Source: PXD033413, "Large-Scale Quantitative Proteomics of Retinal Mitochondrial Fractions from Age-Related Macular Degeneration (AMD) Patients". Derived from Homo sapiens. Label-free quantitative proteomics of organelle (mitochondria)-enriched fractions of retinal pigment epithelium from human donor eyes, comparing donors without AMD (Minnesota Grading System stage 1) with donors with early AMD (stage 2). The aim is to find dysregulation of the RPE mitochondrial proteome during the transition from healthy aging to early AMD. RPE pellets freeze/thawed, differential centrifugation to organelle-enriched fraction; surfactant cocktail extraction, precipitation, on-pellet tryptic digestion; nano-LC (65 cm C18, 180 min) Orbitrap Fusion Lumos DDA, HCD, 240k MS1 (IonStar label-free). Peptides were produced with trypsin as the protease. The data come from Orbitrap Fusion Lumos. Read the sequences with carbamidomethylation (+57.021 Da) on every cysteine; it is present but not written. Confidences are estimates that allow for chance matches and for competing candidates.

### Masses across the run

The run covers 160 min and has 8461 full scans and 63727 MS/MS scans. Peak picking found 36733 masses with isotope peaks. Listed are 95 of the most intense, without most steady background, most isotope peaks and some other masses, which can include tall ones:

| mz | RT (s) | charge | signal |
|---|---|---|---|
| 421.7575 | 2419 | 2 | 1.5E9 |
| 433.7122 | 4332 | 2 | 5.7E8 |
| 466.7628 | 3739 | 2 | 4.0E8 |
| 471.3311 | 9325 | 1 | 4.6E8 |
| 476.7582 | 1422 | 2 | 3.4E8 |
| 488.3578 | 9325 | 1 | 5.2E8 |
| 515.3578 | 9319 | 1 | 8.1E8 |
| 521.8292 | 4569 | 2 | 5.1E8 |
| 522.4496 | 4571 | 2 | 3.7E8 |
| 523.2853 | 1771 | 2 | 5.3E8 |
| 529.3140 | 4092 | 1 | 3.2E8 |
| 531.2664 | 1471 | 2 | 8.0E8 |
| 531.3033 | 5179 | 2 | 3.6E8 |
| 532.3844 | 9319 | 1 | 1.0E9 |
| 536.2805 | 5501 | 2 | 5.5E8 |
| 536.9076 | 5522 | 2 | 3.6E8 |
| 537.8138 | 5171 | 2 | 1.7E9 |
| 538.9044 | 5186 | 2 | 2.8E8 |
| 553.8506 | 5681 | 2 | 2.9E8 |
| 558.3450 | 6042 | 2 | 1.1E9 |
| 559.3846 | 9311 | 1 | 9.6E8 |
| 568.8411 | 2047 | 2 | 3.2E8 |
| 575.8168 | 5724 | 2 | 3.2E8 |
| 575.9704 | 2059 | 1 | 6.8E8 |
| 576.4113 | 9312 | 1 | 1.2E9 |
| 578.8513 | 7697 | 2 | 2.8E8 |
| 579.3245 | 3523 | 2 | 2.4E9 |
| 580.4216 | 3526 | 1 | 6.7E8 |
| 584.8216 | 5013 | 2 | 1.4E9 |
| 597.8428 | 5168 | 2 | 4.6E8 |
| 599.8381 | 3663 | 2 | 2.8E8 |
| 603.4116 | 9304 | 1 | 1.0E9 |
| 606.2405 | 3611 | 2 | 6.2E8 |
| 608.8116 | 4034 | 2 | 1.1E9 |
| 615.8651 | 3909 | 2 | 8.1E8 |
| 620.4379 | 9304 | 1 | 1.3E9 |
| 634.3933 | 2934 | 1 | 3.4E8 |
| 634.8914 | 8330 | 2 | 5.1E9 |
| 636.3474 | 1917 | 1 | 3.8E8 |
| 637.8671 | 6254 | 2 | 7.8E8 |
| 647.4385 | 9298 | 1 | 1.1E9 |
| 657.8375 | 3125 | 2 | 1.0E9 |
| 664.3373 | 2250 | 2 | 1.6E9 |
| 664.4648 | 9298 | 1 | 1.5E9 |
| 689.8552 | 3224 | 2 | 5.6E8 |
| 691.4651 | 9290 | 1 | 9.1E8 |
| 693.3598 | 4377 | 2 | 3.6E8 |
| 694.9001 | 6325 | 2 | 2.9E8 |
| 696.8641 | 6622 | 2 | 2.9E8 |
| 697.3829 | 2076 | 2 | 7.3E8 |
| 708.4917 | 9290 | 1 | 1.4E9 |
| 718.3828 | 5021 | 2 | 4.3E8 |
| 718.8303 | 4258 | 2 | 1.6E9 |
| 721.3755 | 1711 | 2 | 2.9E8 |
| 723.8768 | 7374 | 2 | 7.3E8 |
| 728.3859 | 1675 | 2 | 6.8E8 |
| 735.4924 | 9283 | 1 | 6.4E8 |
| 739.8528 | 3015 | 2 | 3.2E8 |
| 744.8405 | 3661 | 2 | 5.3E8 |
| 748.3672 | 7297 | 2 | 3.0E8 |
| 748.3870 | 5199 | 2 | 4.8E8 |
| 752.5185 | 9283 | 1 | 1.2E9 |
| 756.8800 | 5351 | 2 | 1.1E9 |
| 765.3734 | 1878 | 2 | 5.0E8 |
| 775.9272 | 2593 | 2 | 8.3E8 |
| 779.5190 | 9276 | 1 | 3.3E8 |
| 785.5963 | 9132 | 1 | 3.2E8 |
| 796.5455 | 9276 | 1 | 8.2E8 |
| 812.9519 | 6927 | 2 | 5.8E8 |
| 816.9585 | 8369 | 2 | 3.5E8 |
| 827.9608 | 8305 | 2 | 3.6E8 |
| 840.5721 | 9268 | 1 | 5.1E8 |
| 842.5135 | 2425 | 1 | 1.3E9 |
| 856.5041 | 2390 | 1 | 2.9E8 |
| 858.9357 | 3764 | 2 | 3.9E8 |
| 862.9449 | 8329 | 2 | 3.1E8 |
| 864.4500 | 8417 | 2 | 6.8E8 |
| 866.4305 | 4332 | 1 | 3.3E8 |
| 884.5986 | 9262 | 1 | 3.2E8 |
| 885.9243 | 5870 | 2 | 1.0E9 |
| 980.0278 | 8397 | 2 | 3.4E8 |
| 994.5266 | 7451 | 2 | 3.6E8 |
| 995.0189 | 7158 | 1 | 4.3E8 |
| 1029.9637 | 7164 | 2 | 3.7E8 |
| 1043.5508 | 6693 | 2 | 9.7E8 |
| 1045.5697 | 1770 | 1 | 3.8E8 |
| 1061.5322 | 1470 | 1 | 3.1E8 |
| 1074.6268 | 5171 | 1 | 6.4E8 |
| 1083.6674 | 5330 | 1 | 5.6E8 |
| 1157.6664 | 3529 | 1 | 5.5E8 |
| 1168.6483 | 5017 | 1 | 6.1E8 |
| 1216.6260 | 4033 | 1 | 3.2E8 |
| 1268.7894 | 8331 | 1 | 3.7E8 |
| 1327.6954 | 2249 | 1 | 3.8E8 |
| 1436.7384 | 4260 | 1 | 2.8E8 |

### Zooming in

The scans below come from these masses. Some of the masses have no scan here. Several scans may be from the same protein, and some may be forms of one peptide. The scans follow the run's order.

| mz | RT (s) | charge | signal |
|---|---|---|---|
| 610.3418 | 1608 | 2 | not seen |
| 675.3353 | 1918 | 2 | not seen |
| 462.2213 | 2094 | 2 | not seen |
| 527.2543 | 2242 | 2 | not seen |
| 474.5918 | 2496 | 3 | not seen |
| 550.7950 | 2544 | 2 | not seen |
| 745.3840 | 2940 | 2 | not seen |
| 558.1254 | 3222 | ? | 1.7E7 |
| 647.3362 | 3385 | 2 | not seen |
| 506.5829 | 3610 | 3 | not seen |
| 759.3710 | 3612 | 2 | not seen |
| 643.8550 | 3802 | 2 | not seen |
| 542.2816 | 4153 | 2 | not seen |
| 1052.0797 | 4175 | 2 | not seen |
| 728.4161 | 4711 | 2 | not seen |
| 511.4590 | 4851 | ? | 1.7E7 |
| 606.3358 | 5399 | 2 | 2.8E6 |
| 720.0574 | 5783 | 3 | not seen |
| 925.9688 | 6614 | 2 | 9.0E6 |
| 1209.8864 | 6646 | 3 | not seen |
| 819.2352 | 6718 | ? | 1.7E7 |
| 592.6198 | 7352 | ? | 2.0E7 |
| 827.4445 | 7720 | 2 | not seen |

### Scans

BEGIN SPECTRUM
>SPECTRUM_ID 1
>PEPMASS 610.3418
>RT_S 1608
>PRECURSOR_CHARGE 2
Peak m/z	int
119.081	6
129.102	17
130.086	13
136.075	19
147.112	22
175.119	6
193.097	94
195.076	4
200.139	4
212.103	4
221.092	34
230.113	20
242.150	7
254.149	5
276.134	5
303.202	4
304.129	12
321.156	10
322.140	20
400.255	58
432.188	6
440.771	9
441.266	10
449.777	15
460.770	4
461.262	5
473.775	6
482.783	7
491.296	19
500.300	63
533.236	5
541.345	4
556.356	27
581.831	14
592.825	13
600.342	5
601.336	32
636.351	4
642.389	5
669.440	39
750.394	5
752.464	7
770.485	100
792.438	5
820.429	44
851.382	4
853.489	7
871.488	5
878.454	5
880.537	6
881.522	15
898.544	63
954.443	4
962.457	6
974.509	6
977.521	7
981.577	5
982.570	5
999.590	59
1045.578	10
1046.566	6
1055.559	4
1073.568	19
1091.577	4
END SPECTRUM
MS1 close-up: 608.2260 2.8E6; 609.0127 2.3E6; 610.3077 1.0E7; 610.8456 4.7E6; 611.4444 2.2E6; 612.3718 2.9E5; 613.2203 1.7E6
Peptide matches:
* GYTQTLRPGVK: 99%
Assignments: y1-H2O 129.102, y1-NH3 130.086, imm(Y) 136.075, y1 147.112, a2 193.097, int(TQ-H2O) 212.103, b2 221.092, int(TQ) 230.113, int(PGV) 254.149, y3 303.202, b3-H2O 304.129, b3 322.140, y4 400.255, b4-H2O 432.188, y8-H2O++ 440.771, y8-NH3++ 441.266, y8++ 449.777, y9-H2O++ 491.296, y9++ 500.300, b5-H2O 533.236, y5 556.356, y10++ 581.831, precursor-H2O++ 601.336, y6 669.440, y7 770.485, a7 792.438, b7 820.429, y8-H2O 880.537, y8-NH3 881.522, y8 898.544, b9 974.509, y9-H2O 981.577, y9-NH3 982.570, y9 999.590, a10 1045.578, b10-H2O 1055.559, b10 1073.568

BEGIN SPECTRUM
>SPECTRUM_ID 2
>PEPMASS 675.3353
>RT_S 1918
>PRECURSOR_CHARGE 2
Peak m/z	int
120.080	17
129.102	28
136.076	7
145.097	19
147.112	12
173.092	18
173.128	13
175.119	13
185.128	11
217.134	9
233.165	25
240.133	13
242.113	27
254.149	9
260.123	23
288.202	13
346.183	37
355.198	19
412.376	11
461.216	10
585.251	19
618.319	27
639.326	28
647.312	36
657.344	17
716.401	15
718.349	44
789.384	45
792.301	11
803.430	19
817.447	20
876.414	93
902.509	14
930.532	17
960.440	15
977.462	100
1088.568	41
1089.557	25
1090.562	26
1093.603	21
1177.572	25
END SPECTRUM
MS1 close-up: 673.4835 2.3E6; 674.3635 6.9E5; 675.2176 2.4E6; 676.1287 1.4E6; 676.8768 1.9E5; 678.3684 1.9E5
Peptide matches:
* TASLTSAASVDGNR: 99%
Assignments: a2 145.097, b2 173.092, y1 175.119, b3-H2O 242.113, b3 260.123, y3 346.183, b4-H2O 355.198, y4 461.216, y6 647.312, y7 718.349, y8 789.384, y9 876.414, y10-NH3 960.440, y10 977.462, y11 1090.562, y12 1177.572

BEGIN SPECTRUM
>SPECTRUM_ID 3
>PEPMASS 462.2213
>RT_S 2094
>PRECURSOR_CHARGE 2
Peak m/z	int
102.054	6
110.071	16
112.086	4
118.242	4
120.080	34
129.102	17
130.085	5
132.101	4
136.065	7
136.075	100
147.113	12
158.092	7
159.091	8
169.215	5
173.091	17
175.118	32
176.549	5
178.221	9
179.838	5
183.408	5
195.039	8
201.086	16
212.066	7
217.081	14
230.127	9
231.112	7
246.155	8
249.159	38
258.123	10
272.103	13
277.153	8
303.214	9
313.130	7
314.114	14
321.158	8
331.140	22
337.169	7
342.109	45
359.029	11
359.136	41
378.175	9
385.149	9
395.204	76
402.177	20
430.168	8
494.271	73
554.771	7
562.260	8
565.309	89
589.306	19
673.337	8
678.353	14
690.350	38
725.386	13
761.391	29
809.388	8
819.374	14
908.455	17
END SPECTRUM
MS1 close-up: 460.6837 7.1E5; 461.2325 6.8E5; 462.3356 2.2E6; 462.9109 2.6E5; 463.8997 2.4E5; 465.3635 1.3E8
Peptide matches:
* NN[Ammonia-loss]FAVGYR: 40%
* N[Ammonia-loss]NFAVGYR: 35%
Assignments, assuming the first: imm(R-NH3) 112.086, imm(F) 120.080, imm(Y) 136.075, y1-NH3 158.092, y1 175.118, b2-NH3 195.039, b2 212.066, y2-NH3 321.158, a3 331.140, b3-NH3 342.109, b3 359.136, y3-NH3 378.175, y3 395.204, a4 402.177, b4 430.168, y4 494.271, y5 565.309, y7 809.388

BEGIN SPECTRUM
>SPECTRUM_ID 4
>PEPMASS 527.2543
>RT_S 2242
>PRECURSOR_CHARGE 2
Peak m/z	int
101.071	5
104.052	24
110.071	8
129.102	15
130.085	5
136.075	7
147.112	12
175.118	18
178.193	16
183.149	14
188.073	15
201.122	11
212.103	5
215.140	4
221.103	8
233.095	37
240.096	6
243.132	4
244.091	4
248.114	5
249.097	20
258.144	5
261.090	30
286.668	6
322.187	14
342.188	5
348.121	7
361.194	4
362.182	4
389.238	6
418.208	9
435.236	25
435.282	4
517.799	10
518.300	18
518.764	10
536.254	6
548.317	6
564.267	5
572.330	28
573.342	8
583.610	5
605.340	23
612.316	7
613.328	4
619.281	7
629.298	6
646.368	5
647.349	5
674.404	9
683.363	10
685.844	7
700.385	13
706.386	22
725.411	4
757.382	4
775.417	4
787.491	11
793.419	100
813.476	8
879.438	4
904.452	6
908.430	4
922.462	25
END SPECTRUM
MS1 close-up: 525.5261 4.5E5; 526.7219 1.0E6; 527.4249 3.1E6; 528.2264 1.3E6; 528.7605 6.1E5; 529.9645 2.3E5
Peptide matches:
* MESTGLPYR: 99%
Assignments: imm(M) 104.052, imm(Y) 136.075, y1 175.118, a2 233.095, b2 261.090, b3 348.121, y3-NH3 418.208, y3 435.236, y4 548.317, y5 605.340, b6 619.281, y6 706.386, y7-H2O 775.417, y7 793.419, y8-H2O 904.452, y8 922.462

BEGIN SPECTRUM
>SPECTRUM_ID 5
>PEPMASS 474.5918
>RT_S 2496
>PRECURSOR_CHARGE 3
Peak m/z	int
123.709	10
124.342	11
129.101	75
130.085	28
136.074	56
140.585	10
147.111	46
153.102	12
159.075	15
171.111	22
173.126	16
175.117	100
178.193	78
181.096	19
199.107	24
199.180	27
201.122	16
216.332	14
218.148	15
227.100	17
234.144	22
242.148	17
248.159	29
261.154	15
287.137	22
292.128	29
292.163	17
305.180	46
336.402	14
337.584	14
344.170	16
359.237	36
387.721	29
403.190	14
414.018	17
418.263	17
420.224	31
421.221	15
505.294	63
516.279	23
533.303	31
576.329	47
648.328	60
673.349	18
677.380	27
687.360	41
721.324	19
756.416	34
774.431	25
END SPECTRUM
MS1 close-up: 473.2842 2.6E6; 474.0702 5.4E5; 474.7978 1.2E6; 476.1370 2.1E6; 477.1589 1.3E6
Peptide matches:
* KYQLDPTASISAK: 99%
Assignments: y1-H2O 129.101, y1-NH3 130.085, imm(Y) 136.074, y1 147.111, int(AS) 159.075, int(PT-CO) 171.111, int(PT-H2O) 181.096, int(PT) 199.107, y2-NH3 201.122, y2 218.148, int(QL) 242.148, int(YQ) 292.128, b2 292.163, y3 305.180, y8++ 387.721, b3-NH3 403.190, y4 418.263, b3 420.224, y5 505.294, b4-NH3 516.279, b4 533.303, y6 576.329, b5 648.328, y7 677.380, y8-H2O 756.416, y8 774.431

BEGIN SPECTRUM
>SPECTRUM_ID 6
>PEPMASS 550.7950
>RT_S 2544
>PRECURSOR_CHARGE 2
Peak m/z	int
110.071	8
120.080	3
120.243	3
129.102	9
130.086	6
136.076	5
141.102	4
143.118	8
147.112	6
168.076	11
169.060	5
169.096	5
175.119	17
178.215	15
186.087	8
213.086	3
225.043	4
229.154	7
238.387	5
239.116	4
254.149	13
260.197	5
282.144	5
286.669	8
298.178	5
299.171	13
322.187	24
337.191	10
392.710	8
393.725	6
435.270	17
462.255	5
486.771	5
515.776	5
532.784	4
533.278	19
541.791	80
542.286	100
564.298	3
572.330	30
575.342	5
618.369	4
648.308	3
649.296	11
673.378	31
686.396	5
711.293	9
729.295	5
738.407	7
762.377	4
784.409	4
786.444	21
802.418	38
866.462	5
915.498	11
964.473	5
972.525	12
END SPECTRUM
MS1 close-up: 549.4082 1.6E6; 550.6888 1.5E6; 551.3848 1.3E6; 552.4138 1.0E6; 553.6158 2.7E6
Peptide matches:
* QGIETHLFR: 99%
Assignments: imm(H) 110.071, imm(F) 120.080, b2-H2O 168.076, b2-NH3 169.060, y1 175.119, b2 186.087, int(TH) 239.116, b3-NH3 282.144, y4++ 286.669, b3 299.171, y2 322.187, y5++ 337.191, y6-H2O++ 392.710, y3 435.270, y8++ 486.771, precursor-H2O++ 541.791, precursor-NH3++ 542.286, y4 572.330, b6-H2O 648.308, b6-NH3 649.296, y5 673.378, b7-NH3 762.377, y6-H2O 784.409, y6 802.418, y7 915.498, y8 972.525

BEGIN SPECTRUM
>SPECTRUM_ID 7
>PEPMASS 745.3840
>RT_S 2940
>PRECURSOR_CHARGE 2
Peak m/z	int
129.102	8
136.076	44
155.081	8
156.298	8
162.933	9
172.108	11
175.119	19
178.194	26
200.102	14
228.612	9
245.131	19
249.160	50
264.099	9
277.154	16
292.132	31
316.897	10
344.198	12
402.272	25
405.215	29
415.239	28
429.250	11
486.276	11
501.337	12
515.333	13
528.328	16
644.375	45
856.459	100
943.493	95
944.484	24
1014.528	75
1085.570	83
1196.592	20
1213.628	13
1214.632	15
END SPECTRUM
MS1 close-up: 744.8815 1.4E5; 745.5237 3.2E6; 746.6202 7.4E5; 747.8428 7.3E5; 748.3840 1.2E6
Peptide matches:
* IYQAASPDEGALVR: 99%
Assignments: imm(Y) 136.076, int(QA-CO) 172.108, y1 175.119, int(QA) 200.102, a2 249.160, b2 277.154, int(YQ) 292.132, b3 405.215, y5 515.333, y6 644.375, y8 856.459, y9 943.493, y10 1014.528, y11 1085.570, y12-NH3 1196.592, y12 1213.628, y12 isotope 1214.632

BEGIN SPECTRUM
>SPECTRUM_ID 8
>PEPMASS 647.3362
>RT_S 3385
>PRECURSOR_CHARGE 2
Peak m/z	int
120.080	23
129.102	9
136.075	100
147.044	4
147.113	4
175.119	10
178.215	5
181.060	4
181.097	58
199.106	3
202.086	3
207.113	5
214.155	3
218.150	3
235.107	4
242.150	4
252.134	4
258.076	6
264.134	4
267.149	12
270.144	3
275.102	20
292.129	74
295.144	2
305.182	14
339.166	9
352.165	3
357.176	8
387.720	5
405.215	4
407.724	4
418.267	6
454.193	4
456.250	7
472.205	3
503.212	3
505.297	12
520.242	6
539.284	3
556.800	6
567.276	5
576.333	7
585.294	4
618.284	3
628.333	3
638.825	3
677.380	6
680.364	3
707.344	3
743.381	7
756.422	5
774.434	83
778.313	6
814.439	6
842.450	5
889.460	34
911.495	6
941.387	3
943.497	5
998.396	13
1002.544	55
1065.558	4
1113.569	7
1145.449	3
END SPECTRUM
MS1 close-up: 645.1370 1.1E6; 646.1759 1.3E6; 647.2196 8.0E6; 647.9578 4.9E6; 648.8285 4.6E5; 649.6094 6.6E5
Against scan 5, the neutral mass is about 128.10 Da lighter. The peaks in common include that scan's y2, y3, y4, y5, y6, y7, y8 and y8++. Shifted by that mass: scan 5's b3 to 292.129 (b2 here), b4 to 405.215 (b3 here), b5 to 520.242 (b4 here).
Peptide matches:
* YQLDPTASISAK: 99%
Assignments: y1-H2O 129.102, imm(Y) 136.075, y1 147.113, int(PT-H2O) 181.097, int(PT) 199.106, int(QL-CO) 214.155, y2 218.150, int(QL) 242.150, int(PTA-H2O) 252.134, a2 264.134, int(PTA) 270.144, b2-NH3 275.102, b2 292.129, y3 305.182, int(QLD) 357.176, y8++ 387.720, b3 405.215, y4 418.267, b4-NH3 503.212, y5 505.297, b4 520.242, y11-H2O++ 556.800, y6 576.333, precursor-NH3++ 638.825, y7 677.380, y8-H2O 756.422, y8 774.434, y9 889.460, y10 1002.544, y11-NH3 1113.569
Further peaks fit a co-eluting peptide: FFGYCNDVDR (2+, m/z 646.77): y1 175.119, b2 295.144, b3 352.165, y5 618.284, y6 778.313, y8 998.396

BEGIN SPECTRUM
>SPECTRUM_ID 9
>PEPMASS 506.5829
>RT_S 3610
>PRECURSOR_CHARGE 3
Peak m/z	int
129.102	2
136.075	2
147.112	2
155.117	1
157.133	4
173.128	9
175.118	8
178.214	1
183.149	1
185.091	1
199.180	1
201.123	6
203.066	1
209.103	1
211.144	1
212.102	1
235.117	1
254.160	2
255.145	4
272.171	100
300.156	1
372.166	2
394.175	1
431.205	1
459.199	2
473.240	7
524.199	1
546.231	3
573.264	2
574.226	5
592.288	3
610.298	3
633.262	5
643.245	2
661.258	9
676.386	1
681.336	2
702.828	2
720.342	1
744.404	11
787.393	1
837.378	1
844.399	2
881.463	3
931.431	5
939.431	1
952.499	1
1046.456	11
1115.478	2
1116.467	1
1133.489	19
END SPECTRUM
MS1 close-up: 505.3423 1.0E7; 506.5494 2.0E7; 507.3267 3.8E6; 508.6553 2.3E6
Peptide matches:
* LSDSYAHPLFDPR: 99%
Assignments: imm(Y) 136.075, a2 173.128, y1 175.118, int(PL-CO) 183.149, b2 201.123, int(SD) 203.066, int(AH) 209.103, int(PL) 211.144, int(HP) 235.117, y2-H2O 254.160, y2-NH3 255.145, y2 272.171, int(YAH) 372.166, int(SYAH) 459.199, int(PLFD) 473.240, y12++ 702.828, y6 744.404, y7 881.463, y8 952.499

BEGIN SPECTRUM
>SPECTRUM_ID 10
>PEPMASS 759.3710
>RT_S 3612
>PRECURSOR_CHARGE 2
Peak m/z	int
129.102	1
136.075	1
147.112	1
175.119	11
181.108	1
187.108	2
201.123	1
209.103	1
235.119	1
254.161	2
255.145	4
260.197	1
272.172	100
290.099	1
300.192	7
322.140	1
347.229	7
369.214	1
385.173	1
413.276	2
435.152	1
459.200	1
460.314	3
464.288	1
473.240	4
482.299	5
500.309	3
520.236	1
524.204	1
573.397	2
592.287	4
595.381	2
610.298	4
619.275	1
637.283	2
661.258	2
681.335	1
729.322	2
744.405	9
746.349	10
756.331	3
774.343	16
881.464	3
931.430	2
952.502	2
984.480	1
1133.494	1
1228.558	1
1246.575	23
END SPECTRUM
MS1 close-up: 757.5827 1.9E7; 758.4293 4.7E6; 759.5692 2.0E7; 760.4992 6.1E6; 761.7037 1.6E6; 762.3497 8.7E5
The same neutral mass as scan 9, in a different charge state and at about the same time. The peaks in common include that scan's b2, y1, y2, y6, y7 and y8.
Peptide matches:
* LSDSYAHPLFDPR: 99%
Assignments: imm(Y) 136.075, y1 175.119, int(AH-CO) 181.108, b2 201.123, int(AH) 209.103, int(HP) 235.119, y2-H2O 254.161, y2-NH3 255.145, y2 272.172, int(SDS) 290.099, int(SYA) 322.140, b4-H2O 385.173, int(SYAH) 459.200, int(PLFD) 473.240, b6-H2O 619.275, b6 637.283, y6 744.405, a7 746.349, b7-H2O 756.331, b7 774.343, y7 881.464, y8 952.502, b9 984.480, b11-H2O 1228.558, b11 1246.575

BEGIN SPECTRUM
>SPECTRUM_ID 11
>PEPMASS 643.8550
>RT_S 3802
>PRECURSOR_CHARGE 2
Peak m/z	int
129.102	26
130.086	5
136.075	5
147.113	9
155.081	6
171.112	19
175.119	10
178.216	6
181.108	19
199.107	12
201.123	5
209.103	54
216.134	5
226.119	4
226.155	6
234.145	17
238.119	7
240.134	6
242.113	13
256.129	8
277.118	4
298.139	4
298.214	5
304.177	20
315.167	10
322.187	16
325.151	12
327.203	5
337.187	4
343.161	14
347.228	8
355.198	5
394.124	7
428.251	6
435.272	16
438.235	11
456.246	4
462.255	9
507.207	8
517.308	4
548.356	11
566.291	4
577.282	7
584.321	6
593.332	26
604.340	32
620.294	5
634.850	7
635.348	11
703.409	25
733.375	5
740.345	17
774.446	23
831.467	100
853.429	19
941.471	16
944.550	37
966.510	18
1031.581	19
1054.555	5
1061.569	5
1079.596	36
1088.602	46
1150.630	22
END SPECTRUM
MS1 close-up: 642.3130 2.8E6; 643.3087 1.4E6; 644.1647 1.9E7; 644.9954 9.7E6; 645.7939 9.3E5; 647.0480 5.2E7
Peptide matches:
* TPGSLGAVSSALAR: 99%
Assignments: int(PG) 155.081, a2 171.112, y1 175.119, b2 199.107, int(SL) 201.123, b3-H2O 238.119, int(PGS) 242.113, b3 256.129, a4 315.167, b4-H2O 325.151, b4 343.161, int(PGSL) 355.198, a5 428.251, b5-H2O 438.235, b5 456.246, y5 517.308, b7-H2O 566.291, y13-H2O++ 584.321, y13++ 593.332, y6 604.340, precursor-H2O++ 634.850, precursor-NH3++ 635.348, y7 703.409, y8 774.446, y9 831.467, y10 944.550, y11 1031.581, y12 1088.602
Further peaks fit a co-eluting peptide: HALIIYDDLSK (2+, m/z 644.35): y1 147.113, b2 209.103, y2 234.145, b3 322.187, y3 347.228, b4 435.272, y4 462.255, b5 548.356, y5 577.282, y6 740.345, y7 853.429, b8 941.471, y8 966.510, b9 1054.555, y9 1079.596, y10 1150.630

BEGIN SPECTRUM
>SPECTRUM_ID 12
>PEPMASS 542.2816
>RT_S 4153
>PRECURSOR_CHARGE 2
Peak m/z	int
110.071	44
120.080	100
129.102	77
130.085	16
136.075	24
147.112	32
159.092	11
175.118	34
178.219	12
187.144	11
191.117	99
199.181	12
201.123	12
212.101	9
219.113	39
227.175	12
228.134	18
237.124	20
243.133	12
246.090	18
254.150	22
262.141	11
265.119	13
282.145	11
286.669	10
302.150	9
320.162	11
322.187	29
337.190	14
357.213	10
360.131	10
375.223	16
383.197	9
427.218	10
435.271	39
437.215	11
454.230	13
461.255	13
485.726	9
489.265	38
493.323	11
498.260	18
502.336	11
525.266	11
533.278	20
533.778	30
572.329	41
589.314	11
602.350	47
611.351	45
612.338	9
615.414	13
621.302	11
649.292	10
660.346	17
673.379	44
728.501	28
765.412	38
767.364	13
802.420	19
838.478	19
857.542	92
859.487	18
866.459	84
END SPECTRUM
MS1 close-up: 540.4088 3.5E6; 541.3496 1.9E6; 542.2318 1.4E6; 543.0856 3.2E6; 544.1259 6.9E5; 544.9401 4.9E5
Compared with scan 6, the neutral mass is about 17.03 Da lighter. Shared peaks include that scan's y1, y2, y3, y4, y4++, y5, y5++ and y6. Moved by the same mass: that scan's b3 to 282.145.
Peptide matches:
* [Gln->pyro-Glu]-QGIETHLFR: 99%
Assignments: imm(H) 110.071, imm(F) 120.080, y1 175.118, a3 254.150, b3-NH3 265.119, b3 282.145, y4++ 286.669, y2 322.187, y5++ 337.190, y3 435.271, precursor-H2O++ 533.278, y4 572.329, a6 621.302, b6 649.292, y5 673.379, y6 802.420
Further peaks fit a co-eluting peptide: AFTYINLDK (2+, m/z 542.79): y1 147.112, b2 219.113, y2 262.141, b3 320.162, y3 375.223, y4 489.265, y5 602.350, y6 765.412, y7 866.459

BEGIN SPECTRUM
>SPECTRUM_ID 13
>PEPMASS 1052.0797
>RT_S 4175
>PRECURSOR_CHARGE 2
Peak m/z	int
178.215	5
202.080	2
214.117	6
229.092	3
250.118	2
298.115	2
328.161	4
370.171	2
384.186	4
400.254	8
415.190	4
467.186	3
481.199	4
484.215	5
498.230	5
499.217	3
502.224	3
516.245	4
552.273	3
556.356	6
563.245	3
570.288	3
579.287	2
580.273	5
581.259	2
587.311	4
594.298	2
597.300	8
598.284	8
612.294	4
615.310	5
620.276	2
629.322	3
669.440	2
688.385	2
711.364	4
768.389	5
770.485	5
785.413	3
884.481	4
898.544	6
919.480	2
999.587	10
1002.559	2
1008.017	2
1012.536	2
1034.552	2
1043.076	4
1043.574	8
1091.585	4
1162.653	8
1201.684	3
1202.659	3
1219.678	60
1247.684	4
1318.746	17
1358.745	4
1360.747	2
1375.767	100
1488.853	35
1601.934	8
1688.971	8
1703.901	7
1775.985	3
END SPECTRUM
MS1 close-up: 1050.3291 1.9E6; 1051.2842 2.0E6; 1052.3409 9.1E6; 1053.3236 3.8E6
Relative to scan 1, this peptide measures about 883.48 Da heavier. Recurring here: scan 1's y4, y5, y6, y7, y8 and y9. Moved by the same mass: scan 1's b7 to 1703.901 (b16 here).
Peptide matches:
* VNNSSLIGVGYTQTLRPGVK: 99%
Assignments: int(NS) 202.080, b2 214.117, int(NN) 229.092, b3 328.161, y4 400.254, b4 415.190, b5-H2O 484.215, b5 502.224, y5 556.356, a6 587.311, b6-H2O 597.300, b6-NH3 598.284, b6 615.310, y6 669.440, y13++ 688.385, b7-NH3 711.364, b8-NH3 768.389, y7 770.485, b8 785.413, b9 884.481, y8 898.544, y9 999.587, precursor-H2O++ 1043.076, precursor-NH3++ 1043.574, y10 1162.653, y11-NH3 1202.659, y11 1219.678, y12 1318.746, y13-NH3 1358.745, y13 1375.767, y14 1488.853, y15 1601.934, y16 1688.971, b16 1703.901, y17 1775.985

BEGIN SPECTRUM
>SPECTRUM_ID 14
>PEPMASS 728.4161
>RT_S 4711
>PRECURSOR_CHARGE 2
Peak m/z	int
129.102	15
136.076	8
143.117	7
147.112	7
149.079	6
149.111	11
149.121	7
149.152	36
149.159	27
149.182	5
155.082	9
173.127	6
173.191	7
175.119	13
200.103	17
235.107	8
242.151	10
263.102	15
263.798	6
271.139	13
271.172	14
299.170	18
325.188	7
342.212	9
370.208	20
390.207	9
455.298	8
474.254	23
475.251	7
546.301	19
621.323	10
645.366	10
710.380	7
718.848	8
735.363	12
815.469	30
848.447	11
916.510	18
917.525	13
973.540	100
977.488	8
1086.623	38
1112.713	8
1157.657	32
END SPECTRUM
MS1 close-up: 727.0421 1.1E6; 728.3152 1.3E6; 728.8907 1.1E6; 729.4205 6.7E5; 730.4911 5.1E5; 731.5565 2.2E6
Peptide matches:
* AGAVALGTGLVGVGASR: 99%
Assignments: y1 175.119, b3 200.103, int(AVA) 242.151, b4 299.170, a5 342.212, b5 370.208, y4 390.207, y6 546.301, y7 645.366, y9 815.469, y10 916.510, y11 973.540, y12 1086.623, y13 1157.657

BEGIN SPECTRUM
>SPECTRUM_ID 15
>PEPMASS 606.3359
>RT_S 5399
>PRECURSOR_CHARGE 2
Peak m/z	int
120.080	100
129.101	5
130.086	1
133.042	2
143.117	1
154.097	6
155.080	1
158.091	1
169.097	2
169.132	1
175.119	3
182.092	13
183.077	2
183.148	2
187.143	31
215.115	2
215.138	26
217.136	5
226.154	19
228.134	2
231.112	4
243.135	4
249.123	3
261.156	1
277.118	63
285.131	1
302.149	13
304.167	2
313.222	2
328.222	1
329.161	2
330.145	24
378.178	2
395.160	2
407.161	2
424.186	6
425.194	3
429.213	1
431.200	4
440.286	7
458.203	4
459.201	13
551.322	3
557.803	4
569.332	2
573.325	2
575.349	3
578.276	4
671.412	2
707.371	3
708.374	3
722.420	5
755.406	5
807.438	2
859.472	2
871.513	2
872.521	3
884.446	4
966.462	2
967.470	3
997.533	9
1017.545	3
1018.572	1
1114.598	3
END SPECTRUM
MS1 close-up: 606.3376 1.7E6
Peptide matches:
* TILEWEPKPV: 99%
Assignments: a2 187.143, b2 215.138, b3 328.222, y4 440.286, y5-H2O 551.322, y5 569.332, y6 755.406, y7 884.446, b8 997.533

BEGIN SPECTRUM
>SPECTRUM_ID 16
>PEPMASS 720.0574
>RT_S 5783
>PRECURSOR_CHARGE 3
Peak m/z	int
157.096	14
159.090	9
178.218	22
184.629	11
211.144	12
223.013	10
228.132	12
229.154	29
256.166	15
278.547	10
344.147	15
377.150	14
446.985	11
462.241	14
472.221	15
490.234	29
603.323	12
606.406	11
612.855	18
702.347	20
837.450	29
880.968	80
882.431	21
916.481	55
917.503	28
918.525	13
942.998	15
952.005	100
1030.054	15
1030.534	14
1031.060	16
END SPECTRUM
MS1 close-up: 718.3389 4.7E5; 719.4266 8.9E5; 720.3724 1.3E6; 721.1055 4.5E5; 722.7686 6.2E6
Peptide matches:
* VGVAASGEEIATRPFQLVTGR: 90%
Assignments: b2 157.096, int(GVA) 228.132, b3 256.166, y15++ 837.450, y16++ 880.968, y17++ 916.481, y8 917.503, y18-H2O++ 942.998, y18++ 952.005, y20++ 1030.054

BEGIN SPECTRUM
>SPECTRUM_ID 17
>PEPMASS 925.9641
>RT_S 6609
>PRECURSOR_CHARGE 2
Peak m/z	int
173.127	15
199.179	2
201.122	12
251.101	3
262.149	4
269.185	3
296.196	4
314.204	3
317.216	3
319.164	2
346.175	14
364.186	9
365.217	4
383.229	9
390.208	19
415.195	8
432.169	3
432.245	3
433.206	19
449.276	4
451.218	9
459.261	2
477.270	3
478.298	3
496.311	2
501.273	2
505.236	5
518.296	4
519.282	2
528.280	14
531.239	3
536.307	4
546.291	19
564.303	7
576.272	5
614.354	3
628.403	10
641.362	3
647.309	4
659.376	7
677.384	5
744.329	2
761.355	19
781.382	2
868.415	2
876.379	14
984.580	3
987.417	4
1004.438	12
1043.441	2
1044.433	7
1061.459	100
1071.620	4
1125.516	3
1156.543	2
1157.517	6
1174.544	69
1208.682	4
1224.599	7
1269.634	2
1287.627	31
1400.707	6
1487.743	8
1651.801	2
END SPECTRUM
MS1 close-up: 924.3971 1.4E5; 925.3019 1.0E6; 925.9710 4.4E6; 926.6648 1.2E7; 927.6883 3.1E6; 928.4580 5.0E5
Peptide matches:
* SIYSLILGQDNAADQSR: 99%
Assignments: a2 173.127, b2 201.122, int(YS) 251.101, y2 262.149, int(SLI-H2O) 296.196, int(SLI) 314.204, b3-H2O 346.175, b3 364.186, y3 390.208, b4-H2O 433.206, b4 451.218, int(IYSL) 477.270, y4 505.236, y10++ 531.239, a5 536.307, b5-H2O 546.291, b5 564.303, y5 576.272, y6 647.309, b6-H2O 659.376, b6 677.384, y7-NH3 744.329, y7 761.355, y8 876.379, y9-NH3 987.417, y9 1004.438, y10-H2O 1043.441, y10-NH3 1044.433, y10 1061.459, y11-NH3 1157.517, y11 1174.544, y12 1287.627, y13 1400.707, y14 1487.743

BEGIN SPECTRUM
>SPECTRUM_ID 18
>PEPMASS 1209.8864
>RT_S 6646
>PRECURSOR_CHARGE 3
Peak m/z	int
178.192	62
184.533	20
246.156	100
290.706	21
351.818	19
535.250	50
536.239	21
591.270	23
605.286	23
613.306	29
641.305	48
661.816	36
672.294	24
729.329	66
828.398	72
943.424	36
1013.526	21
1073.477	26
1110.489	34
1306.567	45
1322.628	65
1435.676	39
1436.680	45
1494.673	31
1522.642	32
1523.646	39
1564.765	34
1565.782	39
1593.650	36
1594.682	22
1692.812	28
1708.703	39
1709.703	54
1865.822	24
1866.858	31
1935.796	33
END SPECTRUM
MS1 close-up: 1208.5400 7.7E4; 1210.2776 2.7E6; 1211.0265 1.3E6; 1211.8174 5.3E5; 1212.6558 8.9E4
Peptide matches:
* FLNEHPGGEEVLLEQAGVDASESFEDVGHSSDAR: 90%
Assignments: y2 246.156, y5 535.250, b11++ 605.286, a5 613.306, b5 641.305, b12++ 661.816, y7 729.329, y8 828.398, y9 943.424, b10 1110.489, y12 1306.567, b12 1322.628, y14 1522.642, y14 isotope 1523.646, b14 1564.765, b15 1692.812, y16 1708.703, y16 isotope 1709.703

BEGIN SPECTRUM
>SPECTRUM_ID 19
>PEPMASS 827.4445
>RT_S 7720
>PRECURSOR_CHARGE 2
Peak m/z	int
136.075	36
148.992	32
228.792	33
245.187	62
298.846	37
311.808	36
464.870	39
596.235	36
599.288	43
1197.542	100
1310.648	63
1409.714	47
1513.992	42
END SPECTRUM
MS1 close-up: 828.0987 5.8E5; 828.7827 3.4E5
Peptide matches:
* YALNHPDTVEGLVLI: 90%
Assignments: imm(Y) 136.075, y2 245.187, b5 599.288, b11 1197.542, b12 1310.648, b13 1409.714

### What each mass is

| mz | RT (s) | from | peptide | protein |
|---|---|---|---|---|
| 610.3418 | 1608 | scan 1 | GYTQTLRPGVK | VDAC2 (or a close relative) |
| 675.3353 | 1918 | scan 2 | TASLTSAASVDGNR | NDRG2 |
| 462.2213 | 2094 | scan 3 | NN[Ammonia-loss]FAVGYR (only a guess) | VDAC2, if the peptide is right |
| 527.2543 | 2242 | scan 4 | MESTGLPYR | GUCY2D (or a close relative) |
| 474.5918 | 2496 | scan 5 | KYQLDPTASISAK | VDAC2 |
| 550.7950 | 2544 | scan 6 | QGIETHLFR | SNTB1 |
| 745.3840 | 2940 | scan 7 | IYQAASPDEGALVR | ATP8A1 |
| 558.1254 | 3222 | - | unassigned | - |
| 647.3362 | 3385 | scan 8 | YQLDPTASISAK | VDAC2 |
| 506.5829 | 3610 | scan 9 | LSDSYAHPLFDPR | ROM1 |
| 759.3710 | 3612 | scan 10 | LSDSYAHPLFDPR | ROM1 |
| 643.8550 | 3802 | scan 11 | TPGSLGAVSSALAR | GUCY2D |
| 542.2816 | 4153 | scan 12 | [Gln->pyro-Glu]-QGIETHLFR | SNTB1 |
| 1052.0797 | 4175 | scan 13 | VNNSSLIGVGYTQTLRPGVK | VDAC2 |
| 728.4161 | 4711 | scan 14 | AGAVALGTGLVGVGASR | ROM1 |
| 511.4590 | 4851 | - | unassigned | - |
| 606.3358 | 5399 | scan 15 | TILEWEPKPV | F3 |
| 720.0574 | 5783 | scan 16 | VGVAASGEEIATRPFQLVTGR | ADH5 |
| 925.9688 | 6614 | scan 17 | SIYSLILGQDNAADQSR | EMC3 |
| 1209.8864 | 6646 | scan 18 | FLNEHPGGEEVLLEQAGVDASESFEDVGHSSDAR | CYB5B |
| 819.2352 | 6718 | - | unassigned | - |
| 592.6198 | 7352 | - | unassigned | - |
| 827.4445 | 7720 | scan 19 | YALNHPDTVEGLVLI | NDRG2 |

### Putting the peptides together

- Scans 1, 5, 8 and 13: 4 peptides of Non-selective voltage-gated ion channel VDAC2 (VDAC2, P45880). These scans cover residues 235-267 of its 294 residues. 1 of the peptides could also come from a close relative. Scan 3 may belong here too.
- Scans 2 and 19: 2 peptides of Protein NDRG2 (NDRG2, Q9UN36). These scans cover residues 155-169 and 330-343 of its 371 residues.
- Scans 4 and 11: 2 peptides of Retinal guanylyl cyclase 1 (GUCY2D, Q02846). These scans cover residues 107-120 and 1009-1017 of its 1103 residues. 1 of the peptides could also come from a close relative.
- Scans 9, 10 and 14: 2 peptides of Rod outer segment membrane protein 1 (ROM1, Q03395). These scans cover residues 69-85 and 230-242 of its 351 residues.